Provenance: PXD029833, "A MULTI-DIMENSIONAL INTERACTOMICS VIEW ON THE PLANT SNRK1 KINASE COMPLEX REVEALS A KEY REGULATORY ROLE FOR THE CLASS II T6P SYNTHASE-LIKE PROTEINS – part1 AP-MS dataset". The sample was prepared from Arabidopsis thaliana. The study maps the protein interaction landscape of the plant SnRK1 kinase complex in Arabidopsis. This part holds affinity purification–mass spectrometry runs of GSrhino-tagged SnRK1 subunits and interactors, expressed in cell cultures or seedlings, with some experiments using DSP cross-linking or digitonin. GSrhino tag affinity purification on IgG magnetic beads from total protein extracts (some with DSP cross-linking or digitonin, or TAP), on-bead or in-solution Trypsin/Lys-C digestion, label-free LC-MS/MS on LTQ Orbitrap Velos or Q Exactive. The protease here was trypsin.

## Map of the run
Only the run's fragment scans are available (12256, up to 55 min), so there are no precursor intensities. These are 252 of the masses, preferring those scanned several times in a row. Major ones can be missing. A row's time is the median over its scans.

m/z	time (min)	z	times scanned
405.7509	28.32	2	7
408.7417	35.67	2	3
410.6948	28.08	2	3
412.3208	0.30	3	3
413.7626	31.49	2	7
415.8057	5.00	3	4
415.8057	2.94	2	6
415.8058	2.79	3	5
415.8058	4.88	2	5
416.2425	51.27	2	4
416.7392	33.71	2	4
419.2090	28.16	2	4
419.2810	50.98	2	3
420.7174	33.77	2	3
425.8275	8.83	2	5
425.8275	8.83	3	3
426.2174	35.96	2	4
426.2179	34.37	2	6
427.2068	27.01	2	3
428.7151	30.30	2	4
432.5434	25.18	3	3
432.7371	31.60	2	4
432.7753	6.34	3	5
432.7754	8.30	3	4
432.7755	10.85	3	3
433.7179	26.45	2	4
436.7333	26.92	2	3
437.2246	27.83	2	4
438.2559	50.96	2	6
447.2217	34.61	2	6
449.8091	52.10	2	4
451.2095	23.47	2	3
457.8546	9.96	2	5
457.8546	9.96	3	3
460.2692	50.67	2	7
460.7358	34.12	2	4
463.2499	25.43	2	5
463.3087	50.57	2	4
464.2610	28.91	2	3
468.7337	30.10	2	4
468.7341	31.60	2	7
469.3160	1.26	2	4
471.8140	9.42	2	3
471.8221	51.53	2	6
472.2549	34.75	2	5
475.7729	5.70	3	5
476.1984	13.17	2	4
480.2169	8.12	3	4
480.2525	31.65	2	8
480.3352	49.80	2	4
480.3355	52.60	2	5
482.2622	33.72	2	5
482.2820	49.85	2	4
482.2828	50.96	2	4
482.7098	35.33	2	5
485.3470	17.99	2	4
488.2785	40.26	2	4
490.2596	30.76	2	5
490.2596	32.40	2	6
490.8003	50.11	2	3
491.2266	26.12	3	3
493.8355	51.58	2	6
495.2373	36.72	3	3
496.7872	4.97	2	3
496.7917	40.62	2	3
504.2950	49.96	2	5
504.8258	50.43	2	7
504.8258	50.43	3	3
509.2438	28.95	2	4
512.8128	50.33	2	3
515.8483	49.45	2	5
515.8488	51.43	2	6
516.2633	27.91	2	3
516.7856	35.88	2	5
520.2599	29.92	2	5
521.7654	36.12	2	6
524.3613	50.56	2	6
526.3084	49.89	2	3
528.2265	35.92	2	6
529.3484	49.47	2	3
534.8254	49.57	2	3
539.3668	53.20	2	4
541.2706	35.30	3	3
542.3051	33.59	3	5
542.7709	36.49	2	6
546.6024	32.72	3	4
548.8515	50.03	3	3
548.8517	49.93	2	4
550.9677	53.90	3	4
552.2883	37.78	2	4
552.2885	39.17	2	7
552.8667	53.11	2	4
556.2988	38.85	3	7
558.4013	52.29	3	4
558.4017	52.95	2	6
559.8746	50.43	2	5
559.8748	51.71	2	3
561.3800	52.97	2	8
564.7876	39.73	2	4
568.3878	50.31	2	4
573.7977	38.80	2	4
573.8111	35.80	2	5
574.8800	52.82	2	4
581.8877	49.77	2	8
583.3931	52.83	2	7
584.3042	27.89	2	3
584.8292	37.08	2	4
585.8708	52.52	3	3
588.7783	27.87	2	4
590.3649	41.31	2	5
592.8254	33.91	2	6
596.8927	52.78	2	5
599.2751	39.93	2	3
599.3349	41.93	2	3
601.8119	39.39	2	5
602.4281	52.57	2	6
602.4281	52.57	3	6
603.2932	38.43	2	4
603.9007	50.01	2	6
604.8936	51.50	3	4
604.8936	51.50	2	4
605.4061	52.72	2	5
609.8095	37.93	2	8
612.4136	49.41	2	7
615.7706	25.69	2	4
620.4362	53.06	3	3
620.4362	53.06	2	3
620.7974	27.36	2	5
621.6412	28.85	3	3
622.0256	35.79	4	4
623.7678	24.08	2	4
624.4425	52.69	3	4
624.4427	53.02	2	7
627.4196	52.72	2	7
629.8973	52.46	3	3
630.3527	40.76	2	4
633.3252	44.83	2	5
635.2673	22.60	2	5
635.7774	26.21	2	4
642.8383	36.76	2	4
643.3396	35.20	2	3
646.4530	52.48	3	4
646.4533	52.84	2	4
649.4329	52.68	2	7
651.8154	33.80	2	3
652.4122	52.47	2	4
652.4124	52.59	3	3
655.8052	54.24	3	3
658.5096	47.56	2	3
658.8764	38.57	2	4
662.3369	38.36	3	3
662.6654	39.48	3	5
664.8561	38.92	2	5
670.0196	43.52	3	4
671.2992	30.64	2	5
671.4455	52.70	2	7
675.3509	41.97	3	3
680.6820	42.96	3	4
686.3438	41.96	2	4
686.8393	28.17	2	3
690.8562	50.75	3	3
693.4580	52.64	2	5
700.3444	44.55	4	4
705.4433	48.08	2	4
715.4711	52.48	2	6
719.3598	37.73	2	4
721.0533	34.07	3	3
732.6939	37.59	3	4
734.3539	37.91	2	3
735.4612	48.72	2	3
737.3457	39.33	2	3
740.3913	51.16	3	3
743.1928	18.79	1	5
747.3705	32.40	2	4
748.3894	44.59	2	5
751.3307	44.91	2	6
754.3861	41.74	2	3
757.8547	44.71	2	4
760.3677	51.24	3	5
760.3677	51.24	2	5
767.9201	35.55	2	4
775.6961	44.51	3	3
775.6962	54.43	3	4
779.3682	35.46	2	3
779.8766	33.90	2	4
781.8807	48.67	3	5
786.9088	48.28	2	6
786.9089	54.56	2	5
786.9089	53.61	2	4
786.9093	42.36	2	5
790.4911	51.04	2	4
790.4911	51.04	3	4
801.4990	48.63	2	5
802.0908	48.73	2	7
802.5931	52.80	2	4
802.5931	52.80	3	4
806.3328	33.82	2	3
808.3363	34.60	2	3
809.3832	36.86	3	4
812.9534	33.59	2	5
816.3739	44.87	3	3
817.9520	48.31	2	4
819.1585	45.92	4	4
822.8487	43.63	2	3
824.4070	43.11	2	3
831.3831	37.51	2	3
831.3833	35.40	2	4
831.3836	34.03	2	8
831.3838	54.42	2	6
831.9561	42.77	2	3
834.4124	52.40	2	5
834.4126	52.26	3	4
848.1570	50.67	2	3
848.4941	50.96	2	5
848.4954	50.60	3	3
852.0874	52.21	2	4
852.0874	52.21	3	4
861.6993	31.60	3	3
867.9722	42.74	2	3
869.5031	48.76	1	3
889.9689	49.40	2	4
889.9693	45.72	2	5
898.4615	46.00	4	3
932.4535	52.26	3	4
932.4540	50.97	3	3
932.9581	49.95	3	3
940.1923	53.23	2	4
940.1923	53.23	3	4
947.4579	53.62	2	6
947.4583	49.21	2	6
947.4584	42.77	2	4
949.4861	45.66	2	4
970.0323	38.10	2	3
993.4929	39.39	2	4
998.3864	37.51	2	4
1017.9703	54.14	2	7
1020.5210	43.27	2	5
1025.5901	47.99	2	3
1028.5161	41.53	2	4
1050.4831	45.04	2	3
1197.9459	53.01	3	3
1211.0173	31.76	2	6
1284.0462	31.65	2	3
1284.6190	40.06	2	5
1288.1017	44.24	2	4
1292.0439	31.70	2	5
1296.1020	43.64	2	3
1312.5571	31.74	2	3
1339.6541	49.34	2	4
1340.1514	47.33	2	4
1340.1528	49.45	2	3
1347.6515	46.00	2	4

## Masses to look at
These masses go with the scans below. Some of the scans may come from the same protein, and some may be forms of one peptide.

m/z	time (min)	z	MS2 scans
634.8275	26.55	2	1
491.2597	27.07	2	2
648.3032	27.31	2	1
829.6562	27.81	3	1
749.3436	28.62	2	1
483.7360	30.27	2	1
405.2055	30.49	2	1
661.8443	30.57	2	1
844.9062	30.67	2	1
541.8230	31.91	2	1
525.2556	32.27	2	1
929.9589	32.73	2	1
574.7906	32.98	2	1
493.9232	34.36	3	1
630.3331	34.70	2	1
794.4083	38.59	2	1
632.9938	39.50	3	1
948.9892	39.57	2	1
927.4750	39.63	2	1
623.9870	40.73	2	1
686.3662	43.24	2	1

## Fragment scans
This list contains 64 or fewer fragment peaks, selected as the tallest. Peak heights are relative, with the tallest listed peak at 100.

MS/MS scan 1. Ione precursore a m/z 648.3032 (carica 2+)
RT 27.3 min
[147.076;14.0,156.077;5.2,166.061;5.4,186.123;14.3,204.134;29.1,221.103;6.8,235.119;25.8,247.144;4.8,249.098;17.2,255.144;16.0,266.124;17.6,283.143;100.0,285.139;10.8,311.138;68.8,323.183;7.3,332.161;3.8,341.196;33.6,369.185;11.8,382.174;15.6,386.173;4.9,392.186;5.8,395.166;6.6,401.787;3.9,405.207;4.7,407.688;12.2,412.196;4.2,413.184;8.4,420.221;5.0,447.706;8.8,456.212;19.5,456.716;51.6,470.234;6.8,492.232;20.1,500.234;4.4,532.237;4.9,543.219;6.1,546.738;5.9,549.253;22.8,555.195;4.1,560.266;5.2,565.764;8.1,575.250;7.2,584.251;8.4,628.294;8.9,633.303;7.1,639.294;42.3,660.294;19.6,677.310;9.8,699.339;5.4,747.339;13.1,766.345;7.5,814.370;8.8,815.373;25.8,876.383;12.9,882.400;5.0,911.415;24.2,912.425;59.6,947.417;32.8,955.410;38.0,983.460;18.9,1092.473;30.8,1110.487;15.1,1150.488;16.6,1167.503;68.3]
Peak identities: 186.12 [b2] | 204.13 [y2] | 323.18 [y3-H2O] | 332.16 [b6++] | 341.20 [y3] | 420.22 [b4] | 470.23 [y4] | 532.24 [b5-NH3] | 546.74 [b9++] | 575.25 [b10++] | 584.25 [y10++] | 633.30 [y5] | 639.29 [p-H2O++] | 747.34 [y6] | 876.38 [y7] | 947.42 [y8] | 955.41 [b8] | 1092.47 [b9] | 1110.49 [y9] | 1150.49 [y10-NH3] | 1167.50 [y10]
What it could be:
- KGYAENYEHGK, secure, 99%
Source protein: Protein FLX-like 1 (FLXL1, Q93V84)

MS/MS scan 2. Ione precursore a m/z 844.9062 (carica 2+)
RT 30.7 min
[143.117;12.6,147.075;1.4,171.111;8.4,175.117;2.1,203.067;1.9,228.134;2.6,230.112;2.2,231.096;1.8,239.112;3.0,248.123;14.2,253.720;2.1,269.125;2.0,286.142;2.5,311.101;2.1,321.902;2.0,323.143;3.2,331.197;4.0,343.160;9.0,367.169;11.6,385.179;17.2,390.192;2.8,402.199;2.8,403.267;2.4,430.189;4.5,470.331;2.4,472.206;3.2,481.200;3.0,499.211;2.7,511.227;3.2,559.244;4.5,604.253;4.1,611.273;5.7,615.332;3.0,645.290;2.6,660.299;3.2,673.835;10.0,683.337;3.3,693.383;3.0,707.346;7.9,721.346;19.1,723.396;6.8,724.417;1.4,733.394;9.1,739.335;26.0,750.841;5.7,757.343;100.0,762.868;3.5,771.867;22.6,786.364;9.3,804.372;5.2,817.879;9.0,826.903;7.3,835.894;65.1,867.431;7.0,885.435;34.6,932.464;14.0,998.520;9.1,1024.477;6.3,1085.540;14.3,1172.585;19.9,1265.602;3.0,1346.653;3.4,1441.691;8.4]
Peak identities: 143.12 [a2] | 147.08 [y1] | 171.11 [b2] | 203.07 [int DS] | 228.13 [b3] | 230.11 [y2-H2O] | 231.10 [y2-NH3] | 239.11 [int HT] | 248.12 [y2] | 343.16 [b4] | 367.17 [y3-H2O] | 385.18 [y3] | 402.20 [a5] | 430.19 [b5] | 472.21 [y4] | 499.21 [b6-H2O] | 559.24 [y5] | 604.25 [b7] | 611.27 [int PTSSHT] | 660.30 [y6] | 673.84 [y13++] | 721.35 [b15++] | 739.34 [y7-H2O] | 750.84 [y15-H2O++] | 757.34 [y7] | 762.87 [b16-H2O++] | 771.87 [b16++] | 786.36 [b9-H2O] | 804.37 [b9] | 835.89 [p-H2O++] | 867.43 [y8-H2O] | 885.44 [y8] | 932.46 [b10] | 998.52 [y9] | 1085.54 [y10] | 1172.59 [y11] | 1346.65 [y13] | 1441.69 [b15]
What it could be:
- GLGDSSSSLKPTSSHTQ, secure, 99%
Source protein: alpha,alpha-trehalose-phosphate synthase (UDP-forming) (AN1_LOCUS6063, A0A654EMT0)

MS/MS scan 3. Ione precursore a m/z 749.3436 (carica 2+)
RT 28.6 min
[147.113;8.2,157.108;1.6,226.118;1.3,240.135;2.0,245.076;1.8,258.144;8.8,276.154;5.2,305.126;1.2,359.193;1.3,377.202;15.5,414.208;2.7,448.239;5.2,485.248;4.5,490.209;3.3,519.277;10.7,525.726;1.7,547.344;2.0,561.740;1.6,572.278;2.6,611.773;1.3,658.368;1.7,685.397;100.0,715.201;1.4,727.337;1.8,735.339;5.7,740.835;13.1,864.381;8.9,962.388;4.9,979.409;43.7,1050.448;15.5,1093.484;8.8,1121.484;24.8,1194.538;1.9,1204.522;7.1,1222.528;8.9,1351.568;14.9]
Peak identities: 147.11 [y1] | 245.08 [int ED] | 258.14 [y2-H2O] | 276.15 [y2] | 359.19 [y3-H2O] | 377.20 [y3] | 414.21 [b3] | 448.24 [y4] | 485.25 [b4] | 490.21 [b8++] | 519.28 [y5] | 525.73 [b9++] | 572.28 [b5] | 611.77 [b11++] | 735.34 [b6] | 740.84 [p-NH3++] | 864.38 [b7] | 962.39 [b8-NH3] | 979.41 [b8] | 1050.45 [b9] | 1093.48 [a10] | 1121.48 [b10] | 1194.54 [a11] | 1204.52 [b11-H2O] | 1222.53 [b11] | 1351.57 [b12]
What it could be:
- RQEASYEDAATEK, secure, 99%
Source protein: Transcription initiation factor TFIID subunit 15b (TAF15B, Q94KD0)

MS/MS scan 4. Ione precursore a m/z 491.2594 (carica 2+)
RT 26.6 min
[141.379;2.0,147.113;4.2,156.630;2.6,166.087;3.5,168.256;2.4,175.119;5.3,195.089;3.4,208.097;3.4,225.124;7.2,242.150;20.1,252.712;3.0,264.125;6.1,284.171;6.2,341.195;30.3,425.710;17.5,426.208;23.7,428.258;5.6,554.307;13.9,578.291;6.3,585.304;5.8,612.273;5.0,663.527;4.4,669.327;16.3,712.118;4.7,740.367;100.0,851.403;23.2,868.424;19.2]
Peak identities: 147.11 [y1] | 195.09 [int GH] | 225.12 [b2-NH3] | 242.15 [b2] | 284.17 [y2] | 341.20 [y3] | 425.71 [y8-H2O++] | 426.21 [y8-NH3++] | 554.31 [y5] | 669.33 [y6] | 740.37 [y7] | 851.40 [y8-NH3] | 868.42 [y8]
What it could be:
- IQADNVGHK, secure, 99%
Source protein: SURP and G-patch domain-containing protein 1-like protein (At3g52120, Q94C11)

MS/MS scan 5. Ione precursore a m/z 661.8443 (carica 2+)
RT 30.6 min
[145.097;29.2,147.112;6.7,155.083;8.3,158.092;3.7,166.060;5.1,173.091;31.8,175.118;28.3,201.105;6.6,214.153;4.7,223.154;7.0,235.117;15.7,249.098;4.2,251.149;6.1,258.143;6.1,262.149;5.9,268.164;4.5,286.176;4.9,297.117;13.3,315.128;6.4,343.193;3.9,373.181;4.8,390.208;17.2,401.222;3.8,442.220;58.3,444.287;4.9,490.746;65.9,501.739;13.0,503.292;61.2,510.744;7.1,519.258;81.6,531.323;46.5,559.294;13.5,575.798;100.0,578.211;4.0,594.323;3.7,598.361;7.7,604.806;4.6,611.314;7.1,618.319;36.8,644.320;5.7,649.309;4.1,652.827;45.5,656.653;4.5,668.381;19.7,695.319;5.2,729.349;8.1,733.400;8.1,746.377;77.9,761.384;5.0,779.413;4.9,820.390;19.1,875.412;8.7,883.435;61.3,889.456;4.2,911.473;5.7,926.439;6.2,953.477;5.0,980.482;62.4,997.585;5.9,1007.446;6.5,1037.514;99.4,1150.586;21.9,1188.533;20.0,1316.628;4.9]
Peak identities: 145.10 [a2] | 155.08 [b2-H2O] | 158.09 [y1-NH3] | 173.09 [b2] | 175.12 [y1] | 235.12 [int PH] | 262.15 [y2] | 268.16 [b3-H2O] | 286.18 [b3] | 343.19 [b4] | 373.18 [y3-NH3] | 390.21 [y3] | 442.22 [y7++] | 490.75 [y8++] | 503.29 [y4] | 510.74 [y9-NH3++] | 519.26 [y9++] | 559.29 [b6-H2O] | 575.80 [y10++] | 611.31 [y11++] | 618.32 [y5] | 729.35 [y6-NH3] | 746.38 [y6] | 820.39 [b8] | 883.44 [y7] | 980.48 [y8] | 1037.51 [y9] | 1150.59 [y10]
What it could be:
- TALGPHQDLQSR, secure, 99%
Source protein: Protein CLMP1 (CLMP1, O48802)

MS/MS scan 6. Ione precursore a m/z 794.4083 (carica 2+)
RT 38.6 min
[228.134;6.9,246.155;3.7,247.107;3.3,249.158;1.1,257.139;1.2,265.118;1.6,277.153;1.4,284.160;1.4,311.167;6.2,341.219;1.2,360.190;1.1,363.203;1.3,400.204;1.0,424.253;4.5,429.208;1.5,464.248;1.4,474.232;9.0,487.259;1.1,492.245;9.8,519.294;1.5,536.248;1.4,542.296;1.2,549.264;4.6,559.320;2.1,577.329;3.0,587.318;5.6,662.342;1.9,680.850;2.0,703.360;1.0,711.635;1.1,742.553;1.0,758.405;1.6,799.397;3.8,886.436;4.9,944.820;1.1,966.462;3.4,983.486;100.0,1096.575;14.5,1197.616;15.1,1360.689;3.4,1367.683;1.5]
Peak identities: 228.13 [b3] | 246.16 [y2] | 247.11 [int YT-H2O] | 249.16 [int IY-CO] | 265.12 [int YT] | 277.15 [int IY] | 400.20 [y7++] | 464.25 [a5] | 474.23 [b5-H2O] | 492.25 [b5] | 549.26 [y5] | 587.32 [b6-H2O] | 662.34 [y6] | 680.85 [y12++] | 799.40 [y7] | 886.44 [y8] | 966.46 [y9-NH3] | 983.49 [y9] | 1096.58 [y10] | 1197.62 [y11] | 1360.69 [y12]
What it could be:
- GGIYTLPSHLSSEAR, secure, 99%
Source protein: SNF1-related protein kinase catalytic subunit alpha KIN11 (KIN11, P92958)

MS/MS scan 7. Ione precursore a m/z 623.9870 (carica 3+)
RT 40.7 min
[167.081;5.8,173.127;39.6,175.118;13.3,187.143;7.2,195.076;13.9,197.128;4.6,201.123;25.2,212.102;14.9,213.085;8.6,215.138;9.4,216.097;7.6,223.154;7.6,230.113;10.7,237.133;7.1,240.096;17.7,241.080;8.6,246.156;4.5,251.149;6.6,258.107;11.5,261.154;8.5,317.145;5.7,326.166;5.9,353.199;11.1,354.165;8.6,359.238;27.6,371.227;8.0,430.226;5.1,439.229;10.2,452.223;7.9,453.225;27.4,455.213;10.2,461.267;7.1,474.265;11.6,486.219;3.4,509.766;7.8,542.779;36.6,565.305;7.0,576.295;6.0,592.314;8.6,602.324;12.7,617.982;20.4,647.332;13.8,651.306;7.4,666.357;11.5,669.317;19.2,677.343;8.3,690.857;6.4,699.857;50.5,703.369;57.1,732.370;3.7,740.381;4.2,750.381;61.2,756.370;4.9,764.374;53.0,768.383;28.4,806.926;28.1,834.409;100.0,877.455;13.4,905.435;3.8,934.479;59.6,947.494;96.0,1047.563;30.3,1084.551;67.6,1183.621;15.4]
Peak identities: 175.12 [y1] | 187.14 [int LT-CO] | 197.13 [int LT-H2O] | 215.14 [int LT] | 216.10 [int SQ] | 223.15 [int HL-CO] | 230.11 [a2] | 237.13 [int VH] | 240.10 [b2-H2O] | 241.08 [b2-NH3] | 246.16 [y2] | 251.15 [int HL] | 258.11 [b2] | 317.15 [int TSQ] | 354.17 [b3-NH3] | 359.24 [y3] | 430.23 [int LTSQ] | 452.22 [int SQVH] | 453.23 [b8-H2O++] | 455.21 [b4-NH3] | 474.27 [y4] | 509.77 [b9-H2O++] | 542.78 [y9++] | 592.31 [y10++] | 602.32 [y5] | 617.98 [p-H2O+++] | 647.33 [y11-H2O++] | 669.32 [b6-H2O] | 690.86 [y12-H2O++] | 699.86 [y12++] | 703.37 [y6] | 750.38 [y13++] | 768.38 [b7-H2O] | 806.93 [y14++] | 834.41 [y7] | 947.49 [y8] | 1084.55 [y9] | 1183.62 [y10]
What it could be:
- QELTSQVHLMTQDLAR, secure, 99%
Source protein: Protein FLX-like 1 (FLXL1, Q93V84)

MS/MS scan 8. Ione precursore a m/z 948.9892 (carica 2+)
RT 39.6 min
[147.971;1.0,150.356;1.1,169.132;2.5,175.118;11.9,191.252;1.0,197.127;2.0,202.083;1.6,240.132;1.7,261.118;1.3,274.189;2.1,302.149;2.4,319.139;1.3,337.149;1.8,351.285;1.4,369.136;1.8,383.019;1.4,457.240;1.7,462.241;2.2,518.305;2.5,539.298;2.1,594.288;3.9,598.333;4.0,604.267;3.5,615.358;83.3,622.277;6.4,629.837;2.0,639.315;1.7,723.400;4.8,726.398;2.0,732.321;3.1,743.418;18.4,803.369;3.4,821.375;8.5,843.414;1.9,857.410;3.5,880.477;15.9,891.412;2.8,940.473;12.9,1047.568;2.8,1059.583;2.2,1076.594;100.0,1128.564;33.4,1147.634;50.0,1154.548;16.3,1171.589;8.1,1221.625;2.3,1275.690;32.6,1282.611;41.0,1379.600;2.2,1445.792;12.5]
Peak identities: 169.13 [int PV-CO] | 175.12 [y1] | 197.13 [int PV] | 202.08 [b3] | 274.19 [y2] | 462.24 [int PVHQ] | 518.31 [y4] | 594.29 [a7] | 598.33 [y5-NH3] | 604.27 [b7-H2O] | 615.36 [y5] | 622.28 [b7] | 629.84 [y11-NH3++] | 723.40 [y13++] | 732.32 [b8-H2O] | 743.42 [y6] | 803.37 [b9-H2O] | 821.38 [b9] | 880.48 [y7] | 940.47 [p-NH3++] | 1076.59 [y9] | 1147.63 [y10] | 1154.55 [b12] | 1275.69 [y11] | 1282.61 [b13] | 1445.79 [y13]
What it could be:
- GGSYSGLQAPVHQPPFVR, secure, 99%
Source protein: Protein FLX-like 1 (FLXL1, Q93V84)

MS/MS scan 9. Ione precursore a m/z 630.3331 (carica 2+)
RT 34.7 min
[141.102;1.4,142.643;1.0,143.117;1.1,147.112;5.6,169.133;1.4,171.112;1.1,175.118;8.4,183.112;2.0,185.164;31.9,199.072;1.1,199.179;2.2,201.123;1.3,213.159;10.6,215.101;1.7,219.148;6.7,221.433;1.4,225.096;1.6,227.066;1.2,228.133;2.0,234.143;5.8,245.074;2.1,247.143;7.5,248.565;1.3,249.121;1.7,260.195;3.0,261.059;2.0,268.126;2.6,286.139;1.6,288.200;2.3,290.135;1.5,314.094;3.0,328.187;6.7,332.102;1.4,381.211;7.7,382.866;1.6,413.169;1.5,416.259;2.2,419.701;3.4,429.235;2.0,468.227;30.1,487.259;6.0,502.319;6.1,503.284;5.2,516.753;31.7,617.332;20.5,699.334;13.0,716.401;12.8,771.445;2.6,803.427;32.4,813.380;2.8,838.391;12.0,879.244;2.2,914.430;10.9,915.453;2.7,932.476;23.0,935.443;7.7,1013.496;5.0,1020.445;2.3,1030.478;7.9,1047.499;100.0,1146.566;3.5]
Peak identities: 175.12 [y1] | 185.16 [a2] | 213.16 [b2] | 215.10 [int VD] | 227.07 [int DE-H2O] | 245.07 [int DE] | 288.20 [y2] | 328.19 [b3] | 416.26 [y3] | 617.33 [y5] | 716.40 [y6] | 803.43 [y7] | 915.45 [y8-NH3] | 932.48 [y8] | 1030.48 [y9-NH3] | 1047.50 [y9] | 1146.57 [y10]
What it could be:
- LVDESVNSQLR, secure, 99%
Source protein: Eukaryotic translation initiation factor 3 subunit L (Q8H152)

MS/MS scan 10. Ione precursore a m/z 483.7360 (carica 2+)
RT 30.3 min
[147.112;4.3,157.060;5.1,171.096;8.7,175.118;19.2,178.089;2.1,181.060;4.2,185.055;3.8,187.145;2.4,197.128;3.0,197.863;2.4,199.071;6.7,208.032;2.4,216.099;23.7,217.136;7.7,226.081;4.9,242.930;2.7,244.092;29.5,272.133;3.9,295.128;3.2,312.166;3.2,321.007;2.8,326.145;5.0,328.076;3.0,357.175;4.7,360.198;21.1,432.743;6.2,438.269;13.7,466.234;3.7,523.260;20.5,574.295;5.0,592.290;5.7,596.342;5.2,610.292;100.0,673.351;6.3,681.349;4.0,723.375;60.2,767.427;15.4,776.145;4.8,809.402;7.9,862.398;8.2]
Peak identities: 175.12 [y1] | 216.10 [a2] | 226.08 [b2-H2O] | 244.09 [b2] | 357.18 [b3] | 360.20 [y3] | 523.26 [y4] | 610.29 [y5] | 723.38 [y6]
What it could be:
- NEISYGQR, secure, 99%
Source protein: FIP1[V]-like protein (FIPS5, F4KDH9)

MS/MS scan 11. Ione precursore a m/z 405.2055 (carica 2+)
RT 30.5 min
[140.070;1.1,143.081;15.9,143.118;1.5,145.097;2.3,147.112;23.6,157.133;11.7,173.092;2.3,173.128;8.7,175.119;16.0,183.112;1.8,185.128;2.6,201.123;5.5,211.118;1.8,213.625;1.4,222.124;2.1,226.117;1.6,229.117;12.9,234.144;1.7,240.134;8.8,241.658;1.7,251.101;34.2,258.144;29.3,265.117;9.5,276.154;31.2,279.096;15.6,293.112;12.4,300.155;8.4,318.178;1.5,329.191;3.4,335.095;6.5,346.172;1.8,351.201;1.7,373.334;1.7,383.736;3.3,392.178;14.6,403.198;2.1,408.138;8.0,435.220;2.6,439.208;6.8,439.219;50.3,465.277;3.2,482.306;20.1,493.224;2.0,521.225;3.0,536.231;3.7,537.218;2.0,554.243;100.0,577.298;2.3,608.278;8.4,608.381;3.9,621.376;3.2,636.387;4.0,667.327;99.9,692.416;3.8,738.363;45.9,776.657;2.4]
Peak identities: 143.08 [b2] | 147.11 [y1] | 157.13 [int AI-CO] | 185.13 [int AI] | 201.12 [int ID-CO] | 229.12 [int ID] | 251.10 [int DY-CO] | 258.14 [y2-H2O] | 265.12 [int YE-CO] | 276.15 [y2] | 279.10 [int DY] | 293.11 [int YE] | 300.16 [int AID] | 392.18 [int IDY] | 408.14 [int DYE] | 439.22 [y3] | 521.23 [int IDYE] | 536.23 [y4-H2O] | 537.22 [y4-NH3] | 554.24 [y4] | 667.33 [y5] | 738.36 [y6]
What it could be:
- AAIDYEK, secure, 99%
Source protein: Protein FLX-like 1 (FLXL1, Q93V84)

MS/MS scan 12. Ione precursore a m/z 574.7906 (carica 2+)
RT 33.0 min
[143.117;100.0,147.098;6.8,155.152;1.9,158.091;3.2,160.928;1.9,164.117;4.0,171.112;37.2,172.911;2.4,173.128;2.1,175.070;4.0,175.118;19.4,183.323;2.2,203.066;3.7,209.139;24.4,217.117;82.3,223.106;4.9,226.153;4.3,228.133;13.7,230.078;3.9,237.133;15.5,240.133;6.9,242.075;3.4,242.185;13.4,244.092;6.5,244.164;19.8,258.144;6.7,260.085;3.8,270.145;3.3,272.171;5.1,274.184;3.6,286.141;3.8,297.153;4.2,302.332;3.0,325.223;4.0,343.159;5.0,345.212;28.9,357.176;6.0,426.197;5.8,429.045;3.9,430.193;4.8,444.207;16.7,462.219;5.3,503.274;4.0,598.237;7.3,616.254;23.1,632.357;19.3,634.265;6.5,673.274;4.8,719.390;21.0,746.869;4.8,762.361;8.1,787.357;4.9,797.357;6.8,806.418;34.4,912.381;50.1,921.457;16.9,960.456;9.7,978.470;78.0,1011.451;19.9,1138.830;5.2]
Relative to scan 2, the neutral mass is about 540.23 Da lighter. Shared peaks include that scan's b2, b3, b4 and b5. Shifted by that mass: scan 2's y7 to 217.12 (y2 here), y8 to 345.21 (y3 here), y11 to 632.36 (y6 here), y13 to 806.42 (y8 here).
Peak identities: 143.12 [a2] | 171.11 [b2] | 175.07 [int SS] | 203.07 [int DS] | 217.12 [y2] | 226.15 [int KP] | 228.13 [b3] | 242.08 [int GDS-H2O] | 242.19 [int LK] | 260.09 [int GDS] | 286.14 [int LGD] | 343.16 [b4] | 345.21 [y3] | 430.19 [b5] | 632.36 [y6] | 673.27 [b8-H2O] | 719.39 [y7] | 806.42 [y8] | 921.46 [y9] | 960.46 [y10-H2O] | 978.47 [y10]
What it could be:
- GLGDSSSSLKPT, secure, 99%
Source protein: alpha,alpha-trehalose-phosphate synthase (UDP-forming) (AN1_LOCUS6063, A0A654EMT0)

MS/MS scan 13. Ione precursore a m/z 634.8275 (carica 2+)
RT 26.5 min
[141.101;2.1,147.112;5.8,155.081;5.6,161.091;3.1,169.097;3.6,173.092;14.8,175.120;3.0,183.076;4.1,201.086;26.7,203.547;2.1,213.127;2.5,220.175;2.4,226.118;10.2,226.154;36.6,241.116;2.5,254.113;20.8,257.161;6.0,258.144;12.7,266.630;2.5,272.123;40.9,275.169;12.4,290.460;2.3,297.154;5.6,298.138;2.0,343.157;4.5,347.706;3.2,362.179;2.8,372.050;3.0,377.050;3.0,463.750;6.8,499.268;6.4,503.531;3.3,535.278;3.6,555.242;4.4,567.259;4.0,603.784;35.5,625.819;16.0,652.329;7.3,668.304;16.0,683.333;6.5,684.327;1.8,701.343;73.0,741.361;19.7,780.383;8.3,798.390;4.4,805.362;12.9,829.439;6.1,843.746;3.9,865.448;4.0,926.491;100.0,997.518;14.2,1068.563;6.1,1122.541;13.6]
Peak identities: 141.10 [int AP-CO] | 147.11 [y1] | 169.10 [int AP] | 173.09 [a2] | 183.08 [b2-H2O] | 201.09 [b2] | 226.15 [int PK] | 254.11 [b3-H2O] | 257.16 [y2-H2O] | 258.14 [y2-NH3] | 272.12 [b3] | 275.17 [y2] | 298.14 [int PAE] | 343.16 [b4] | 463.75 [y8++] | 499.27 [y9++] | 555.24 [int PAEEQ] | 625.82 [p-H2O++] | 652.33 [int PKPAEE] | 683.33 [y6-H2O] | 701.34 [y6] | 829.44 [y7] | 926.49 [y8] | 997.52 [y9] | 1068.56 [y10] | 1122.54 [b11]
What it could be:
- EAAAPKPAEEQK, secure, 99%
Source protein: 14-3-3-like protein GF14 phi (GRF4, P46077)

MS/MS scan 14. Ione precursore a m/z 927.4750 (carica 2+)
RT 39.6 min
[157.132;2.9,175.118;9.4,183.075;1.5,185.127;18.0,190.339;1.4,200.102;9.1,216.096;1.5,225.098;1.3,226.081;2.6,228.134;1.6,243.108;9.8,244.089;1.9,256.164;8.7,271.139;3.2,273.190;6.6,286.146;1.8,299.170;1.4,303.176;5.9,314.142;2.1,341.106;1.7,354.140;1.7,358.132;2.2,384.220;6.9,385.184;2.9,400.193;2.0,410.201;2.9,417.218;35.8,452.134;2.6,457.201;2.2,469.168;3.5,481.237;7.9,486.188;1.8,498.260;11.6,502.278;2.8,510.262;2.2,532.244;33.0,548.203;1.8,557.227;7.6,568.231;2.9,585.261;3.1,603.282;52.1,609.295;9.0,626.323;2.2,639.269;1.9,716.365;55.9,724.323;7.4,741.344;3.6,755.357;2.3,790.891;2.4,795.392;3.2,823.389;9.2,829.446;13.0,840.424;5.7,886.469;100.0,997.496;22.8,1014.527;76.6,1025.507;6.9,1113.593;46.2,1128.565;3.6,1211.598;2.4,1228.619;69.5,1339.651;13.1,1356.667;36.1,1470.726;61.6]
Peak identities: 157.13 [a2] | 175.12 [y1] | 185.13 [b2] | 200.10 [int AQ] | 228.13 [int VQ] | 243.11 [int QN] | 256.16 [b3] | 271.14 [int AAQ] | 286.15 [y2-NH3] | 299.17 [int QGL] | 303.18 [y2] | 314.14 [int AQN] | 358.13 [int NQD] | 384.22 [b4] | 400.19 [y3-NH3] | 417.22 [y3] | 457.20 [int NQDV] | 481.24 [b5-NH3] | 486.19 [int QNQD] | 498.26 [b5] | 532.24 [y4] | 603.28 [y5] | 609.30 [b6-NH3] | 626.32 [b6] | 716.37 [y6] | 724.32 [b7-NH3] | 741.34 [b7] | 790.89 [y14-H2O++] | 823.39 [b8-NH3] | 829.45 [y7] | 840.42 [b8] | 886.47 [y8] | 997.50 [y9-NH3] | 1014.53 [y9] | 1113.59 [y10] | 1211.60 [y11-NH3] | 1228.62 [y11] | 1339.65 [y12-NH3] | 1356.67 [y12] | 1470.73 [y13]
What it could be:
- LAAQNQDVQGLLADNQR, secure, 99%
Source protein: Protein FLX-like 1 (FLXL1, Q93V84)

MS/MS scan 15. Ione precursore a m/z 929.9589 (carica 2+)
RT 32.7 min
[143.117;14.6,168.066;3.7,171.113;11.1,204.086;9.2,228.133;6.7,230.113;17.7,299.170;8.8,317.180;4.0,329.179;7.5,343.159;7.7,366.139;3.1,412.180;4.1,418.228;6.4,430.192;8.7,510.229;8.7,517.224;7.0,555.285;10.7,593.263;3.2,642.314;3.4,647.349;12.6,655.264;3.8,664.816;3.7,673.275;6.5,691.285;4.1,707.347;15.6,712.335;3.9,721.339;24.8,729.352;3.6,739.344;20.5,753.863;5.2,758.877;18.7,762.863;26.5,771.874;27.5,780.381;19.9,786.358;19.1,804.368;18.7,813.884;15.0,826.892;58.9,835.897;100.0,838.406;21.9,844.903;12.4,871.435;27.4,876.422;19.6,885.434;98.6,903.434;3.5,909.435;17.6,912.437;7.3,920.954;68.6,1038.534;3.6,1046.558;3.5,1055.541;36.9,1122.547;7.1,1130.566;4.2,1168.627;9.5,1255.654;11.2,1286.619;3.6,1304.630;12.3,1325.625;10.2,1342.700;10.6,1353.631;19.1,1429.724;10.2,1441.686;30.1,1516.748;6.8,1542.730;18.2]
Against scan 2, the neutral mass is about 170.11 Da heavier. The peaks in common include scan 2's b2, b3, b4, b5, b9, b15, b15++ and b16++. Shifted by that mass: scan 2's y1 to 317.18 (y3 here), y2 to 418.23 (y4 here), y3 to 555.29 (y5 here), y4 to 642.31 (y6 here), y5 to 729.35 (y7 here).
Peak identities: 143.12 [a2] | 171.11 [b2] | 228.13 [b3] | 230.11 [int TQ] | 299.17 [y3-H2O] | 317.18 [y3] | 329.18 [int TQV] | 343.16 [b4] | 412.18 [b5-H2O] | 418.23 [y4] | 430.19 [b5] | 510.23 [int PTSSH] | 517.22 [b6] | 555.29 [y5] | 642.31 [y6] | 673.28 [b8-H2O] | 691.29 [b8] | 721.34 [b15++] | 729.35 [y7] | 758.88 [y15++] | 762.86 [b16-H2O++] | 771.87 [b16++] | 786.36 [b9-H2O] | 804.37 [b9] | 826.89 [b17-H2O++] | 835.90 [b17++] | 844.90 [y17++] | 876.42 [b18-H2O++] | 885.43 [b18++] | 909.44 [y9-H2O] | 920.95 [p-H2O++] | 1055.54 [y10] | 1130.57 [b12] | 1168.63 [y11] | 1255.65 [y12] | 1286.62 [b14-H2O] | 1304.63 [b14] | 1342.70 [y13] | 1429.72 [y14] | 1441.69 [b15] | 1516.75 [y15] | 1542.73 [b16]
What it could be:
- GLGDSSSSLKPTSSHTQVA, secure, 99%
Source protein: alpha,alpha-trehalose-phosphate synthase (UDP-forming) (AN1_LOCUS6063, A0A654EMT0)

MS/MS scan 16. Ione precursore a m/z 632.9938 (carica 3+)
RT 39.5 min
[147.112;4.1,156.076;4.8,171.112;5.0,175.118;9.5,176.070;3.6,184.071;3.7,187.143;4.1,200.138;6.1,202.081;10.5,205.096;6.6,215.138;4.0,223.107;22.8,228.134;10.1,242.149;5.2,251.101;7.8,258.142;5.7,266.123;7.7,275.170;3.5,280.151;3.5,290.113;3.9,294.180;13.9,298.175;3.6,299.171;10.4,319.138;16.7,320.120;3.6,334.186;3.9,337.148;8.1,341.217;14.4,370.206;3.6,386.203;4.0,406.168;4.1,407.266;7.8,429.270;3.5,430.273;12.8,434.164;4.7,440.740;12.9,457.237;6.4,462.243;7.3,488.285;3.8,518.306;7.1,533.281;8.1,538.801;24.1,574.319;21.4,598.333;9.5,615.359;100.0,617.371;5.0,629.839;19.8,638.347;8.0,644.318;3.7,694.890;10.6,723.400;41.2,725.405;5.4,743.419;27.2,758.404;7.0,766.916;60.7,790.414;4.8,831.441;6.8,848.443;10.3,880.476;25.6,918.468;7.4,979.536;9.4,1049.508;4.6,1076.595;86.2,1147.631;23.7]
Same neutral mass as scan 8, at another charge and at about the same time. The peaks in common include scan 8's y1, y4, y5, y6, y7, y9, y10 and y13++.
Peak identities: 171.11 [int GL] | 175.12 [y1] | 184.07 [b3-H2O] | 202.08 [b3] | 223.11 [int SY-CO] | 242.15 [int LQ] | 251.10 [int SY] | 258.14 [int SGL] | 266.12 [int HQ] | 299.17 [int GLQ] | 334.19 [int PVH] | 370.21 [int GLQA] | 386.20 [int SGLQ] | 434.16 [b5-H2O] | 440.74 [y7++] | 462.24 [int PVHQ] | 518.31 [y4] | 538.80 [y9++] | 574.32 [y10++] | 598.33 [y5-NH3] | 615.36 [y5] | 629.84 [y11-NH3++] | 638.35 [y11++] | 694.89 [y12++] | 723.40 [y13++] | 743.42 [y6] | 758.40 [y14-NH3++] | 766.92 [y14++] | 848.44 [y15++] | 880.48 [y7] | 979.54 [y8] | 1076.60 [y9] | 1147.63 [y10]
What it could be:
- GGSYSGLQAPVHQPPFVR, secure, 99%
Source protein: Protein FLX-like 1 (FLXL1, Q93V84)

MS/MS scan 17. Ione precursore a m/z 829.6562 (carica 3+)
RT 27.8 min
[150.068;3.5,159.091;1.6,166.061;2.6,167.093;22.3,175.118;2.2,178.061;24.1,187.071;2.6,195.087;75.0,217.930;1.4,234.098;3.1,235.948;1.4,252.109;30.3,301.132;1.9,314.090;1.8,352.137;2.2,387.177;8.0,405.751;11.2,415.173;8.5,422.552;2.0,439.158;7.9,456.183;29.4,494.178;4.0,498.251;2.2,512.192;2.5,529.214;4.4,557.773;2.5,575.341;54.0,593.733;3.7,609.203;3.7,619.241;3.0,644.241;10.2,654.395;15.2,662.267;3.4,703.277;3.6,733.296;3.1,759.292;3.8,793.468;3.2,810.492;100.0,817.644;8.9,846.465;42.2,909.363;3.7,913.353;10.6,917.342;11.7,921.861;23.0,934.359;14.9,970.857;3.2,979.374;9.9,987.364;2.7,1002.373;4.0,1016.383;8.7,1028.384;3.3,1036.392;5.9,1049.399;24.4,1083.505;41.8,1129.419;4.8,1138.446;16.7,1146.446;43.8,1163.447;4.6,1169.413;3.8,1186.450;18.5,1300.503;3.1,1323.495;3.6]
Peak identities: 167.09 [a2] | 187.07 [int GE] | 195.09 [b2] | 234.10 [b3-H2O] | 252.11 [b3] | 387.18 [a4] | 415.17 [b4] | 439.16 [y4-NH3] | 456.18 [y4] | 512.19 [b5-NH3] | 529.21 [b5] | 593.73 [y10++] | 619.24 [y5] | 644.24 [b6] | 662.27 [y11++] | 733.30 [y6] | 913.35 [y17-NH3++] | 917.34 [y8-NH3] | 921.86 [y17++] | 934.36 [y8] | 970.86 [y18-NH3++] | 979.37 [y18++] | 1036.39 [y19++] | 1049.40 [b11] | 1146.45 [y21++] | 1163.45 [b12] | 1169.41 [y10-NH3] | 1186.45 [y10] | 1300.50 [b13] | 1323.50 [y11]
What it could be:
- GHGYNN[Deamidated]GGGYANHHDSNNYHGEN with an M+1 precursor, probable, 90%
Source protein: Polyadenylate-binding protein RBP47B (RBP47B, Q0WW84)

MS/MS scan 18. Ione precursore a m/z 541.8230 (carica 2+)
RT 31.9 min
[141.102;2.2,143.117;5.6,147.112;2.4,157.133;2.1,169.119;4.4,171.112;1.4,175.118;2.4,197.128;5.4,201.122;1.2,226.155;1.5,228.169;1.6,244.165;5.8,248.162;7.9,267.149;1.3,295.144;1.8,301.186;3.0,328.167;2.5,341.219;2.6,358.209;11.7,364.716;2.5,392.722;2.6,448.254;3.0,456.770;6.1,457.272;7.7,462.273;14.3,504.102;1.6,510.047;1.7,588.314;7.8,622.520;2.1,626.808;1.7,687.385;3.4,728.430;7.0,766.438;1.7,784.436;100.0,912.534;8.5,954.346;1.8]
Peak identities: 143.12 [a2] | 147.11 [y1] | 171.11 [b2] | 197.13 [int PV] | 226.16 [y2-H2O] | 228.17 [int VK] | 244.17 [y2] | 301.19 [y3] | 328.17 [int PVM] | 358.21 [y4] | 392.72 [y8++] | 448.25 [y9-NH3++] | 456.77 [y9++] | 457.27 [y5] | 588.31 [y6] | 687.39 [y7] | 784.44 [y8] | 912.53 [y9]
What it could be:
- AVKPVMVGGPK, secure, 99%
Source protein: Pyruvate decarboxylase 1 (PDC1, O82647) (or a close relative)

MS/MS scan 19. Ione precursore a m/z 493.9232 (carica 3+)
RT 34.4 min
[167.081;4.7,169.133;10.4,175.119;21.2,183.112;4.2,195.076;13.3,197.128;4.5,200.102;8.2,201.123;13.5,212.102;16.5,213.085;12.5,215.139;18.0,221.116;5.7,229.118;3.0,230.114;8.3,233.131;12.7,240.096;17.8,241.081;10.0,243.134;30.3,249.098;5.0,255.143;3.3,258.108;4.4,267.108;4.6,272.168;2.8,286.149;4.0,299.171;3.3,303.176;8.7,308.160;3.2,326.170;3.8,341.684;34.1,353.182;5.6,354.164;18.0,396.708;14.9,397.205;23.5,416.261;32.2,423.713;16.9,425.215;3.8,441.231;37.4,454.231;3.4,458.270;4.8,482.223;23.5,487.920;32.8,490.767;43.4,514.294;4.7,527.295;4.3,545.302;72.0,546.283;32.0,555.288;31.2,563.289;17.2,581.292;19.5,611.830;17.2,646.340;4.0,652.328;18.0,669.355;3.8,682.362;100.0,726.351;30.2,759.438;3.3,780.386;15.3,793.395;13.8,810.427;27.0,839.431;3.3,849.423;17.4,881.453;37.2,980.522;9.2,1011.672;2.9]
Peak identities: 175.12 [y1] | 200.10 [int AQ] | 201.12 [int EV-CO] | 215.14 [int EL-CO] | 229.12 [int EV] | 230.11 [a2] | 240.10 [b2-H2O] | 241.08 [b2-NH3] | 243.13 [int EL] | 249.10 [int HE-H2O] | 258.11 [b2] | 267.11 [int HE] | 286.15 [y2-NH3] | 299.17 [int VAQ] | 303.18 [y2] | 341.68 [y5++] | 353.18 [b3-H2O] | 354.16 [b3-NH3] | 396.71 [y6-H2O++] | 397.21 [y6-NH3++] | 416.26 [y3] | 441.23 [y7++] | 482.22 [b4-H2O] | 487.92 [p-H2O+++] | 490.77 [y8++] | 527.30 [y4-H2O] | 545.30 [y4] | 546.28 [y9-H2O++] | 555.29 [y9++] | 581.29 [b5-H2O] | 611.83 [y10++] | 652.33 [b6-H2O] | 682.36 [y5] | 780.39 [b7-H2O] | 793.40 [y6-NH3] | 810.43 [y6] | 881.45 [y7] | 980.52 [y8]
What it could be:
- QELEVAQHELQR, secure, 99%
Source protein: Protein FLX-like 1 (FLXL1, Q93V84)

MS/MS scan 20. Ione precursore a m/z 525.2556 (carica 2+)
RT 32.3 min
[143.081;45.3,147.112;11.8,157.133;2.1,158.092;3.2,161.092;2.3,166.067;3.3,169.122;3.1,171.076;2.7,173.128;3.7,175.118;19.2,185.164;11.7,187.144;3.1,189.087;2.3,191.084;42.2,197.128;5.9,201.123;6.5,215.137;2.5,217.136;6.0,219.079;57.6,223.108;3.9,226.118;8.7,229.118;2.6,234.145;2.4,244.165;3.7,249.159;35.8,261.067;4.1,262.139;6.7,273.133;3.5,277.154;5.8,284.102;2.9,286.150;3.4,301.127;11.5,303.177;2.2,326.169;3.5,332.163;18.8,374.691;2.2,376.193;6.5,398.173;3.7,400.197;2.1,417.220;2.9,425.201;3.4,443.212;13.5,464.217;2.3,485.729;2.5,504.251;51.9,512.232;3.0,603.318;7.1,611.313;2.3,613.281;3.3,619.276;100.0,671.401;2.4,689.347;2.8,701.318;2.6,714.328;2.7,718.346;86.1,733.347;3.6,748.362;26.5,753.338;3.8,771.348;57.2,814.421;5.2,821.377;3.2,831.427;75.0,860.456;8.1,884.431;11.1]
Peak identities: 158.09 [y1-NH3] | 175.12 [y1] | 191.08 [a2] | 219.08 [b2] | 286.15 [y2-NH3] | 303.18 [y2] | 332.16 [b3] | 400.20 [y3-NH3] | 417.22 [y3] | 504.25 [y4] | 619.28 [y5] | 701.32 [y6-NH3] | 718.35 [y6] | 831.43 [y7]
What it could be:
- SMLVDSNQR, secure, 99%
Source protein: N(6)-adenosine-methyltransferase MT-A70-like (MTA, O82486)

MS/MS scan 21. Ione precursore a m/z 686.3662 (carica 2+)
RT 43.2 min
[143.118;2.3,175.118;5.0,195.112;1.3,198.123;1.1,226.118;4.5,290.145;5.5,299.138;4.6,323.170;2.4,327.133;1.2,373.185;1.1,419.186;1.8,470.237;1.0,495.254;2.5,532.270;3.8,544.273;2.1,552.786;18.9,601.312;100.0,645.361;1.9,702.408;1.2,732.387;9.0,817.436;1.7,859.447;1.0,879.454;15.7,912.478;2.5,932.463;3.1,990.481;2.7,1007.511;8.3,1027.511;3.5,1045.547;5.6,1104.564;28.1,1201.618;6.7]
Peak identities: 143.12 [a2] | 175.12 [y1] | 195.11 [int PP] | 198.12 [int PQ-CO] | 226.12 [int PQ] | 290.15 [y2] | 323.17 [int PPQ] | 373.19 [int PQF] | 419.19 [y3] | 470.24 [int PPQF] | 495.25 [y8-H2O++] | 532.27 [y4] | 544.27 [y9-NH3++] | 552.79 [y9++] | 601.31 [y10++] | 732.39 [y6] | 879.45 [y7] | 990.48 [y8-NH3] | 1007.51 [y8] | 1104.56 [y9] | 1201.62 [y10]
What it could be:
- GLPPQFSILEDR, secure, 99%
Source protein: Protein FLX-like 1 (FLXL1, Q93V84)

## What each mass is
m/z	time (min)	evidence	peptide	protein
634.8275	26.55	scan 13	EAAAPKPAEEQK	GRF4
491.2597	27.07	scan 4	IQADNVGHK	At3g52120
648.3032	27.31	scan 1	KGYAENYEHGK	FLXL1
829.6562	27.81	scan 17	GHGYNN[Deamidated]GGGYANHHDSNNYHGEN with an M+1 precursor	RBP47B
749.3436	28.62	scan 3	RQEASYEDAATEK	TAF15B
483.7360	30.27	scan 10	NEISYGQR	FIPS5
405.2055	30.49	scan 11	AAIDYEK	FLXL1
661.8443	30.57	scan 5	TALGPHQDLQSR	CLMP1
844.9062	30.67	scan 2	GLGDSSSSLKPTSSHTQ	alpha,alpha-trehalose-phosphate synthase (UDP-forming) (A0A654EMT0)
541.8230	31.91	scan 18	AVKPVMVGGPK	PDC1 (or a close relative)
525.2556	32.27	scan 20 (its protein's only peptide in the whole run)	SMLVDSNQR	MTA (rests on one peptide)
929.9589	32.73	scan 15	GLGDSSSSLKPTSSHTQVA	alpha,alpha-trehalose-phosphate synthase (UDP-forming) (A0A654EMT0)
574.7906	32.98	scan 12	GLGDSSSSLKPT	alpha,alpha-trehalose-phosphate synthase (UDP-forming) (A0A654EMT0)
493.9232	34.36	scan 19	QELEVAQHELQR	FLXL1
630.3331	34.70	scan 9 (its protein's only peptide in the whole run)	LVDESVNSQLR	Eukaryotic translation initiation factor 3 subunit L (Q8H152) (rests on one peptide)
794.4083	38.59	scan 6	GGIYTLPSHLSSEAR	KIN11
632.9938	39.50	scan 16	GGSYSGLQAPVHQPPFVR	FLXL1
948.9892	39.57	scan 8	GGSYSGLQAPVHQPPFVR	FLXL1
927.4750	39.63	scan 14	LAAQNQDVQGLLADNQR	FLXL1
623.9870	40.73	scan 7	QELTSQVHLMTQDLAR	FLXL1
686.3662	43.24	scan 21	GLPPQFSILEDR	FLXL1

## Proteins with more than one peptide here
- Scans 1, 7, 8, 11, 14, 16, 19 and 21: 7 peptides of Protein FLX-like 1 (FLXL1, Q93V84). These scans cover residues 15-32, 62-90, 100-111, 166-181 and 208-225 of its 331 residues.
- Scans 2, 12 and 15: 3 peptides of alpha,alpha-trehalose-phosphate synthase (UDP-forming) (AN1_LOCUS6063, A0A654EMT0). These scans cover residues 833-851 of its 856 residues.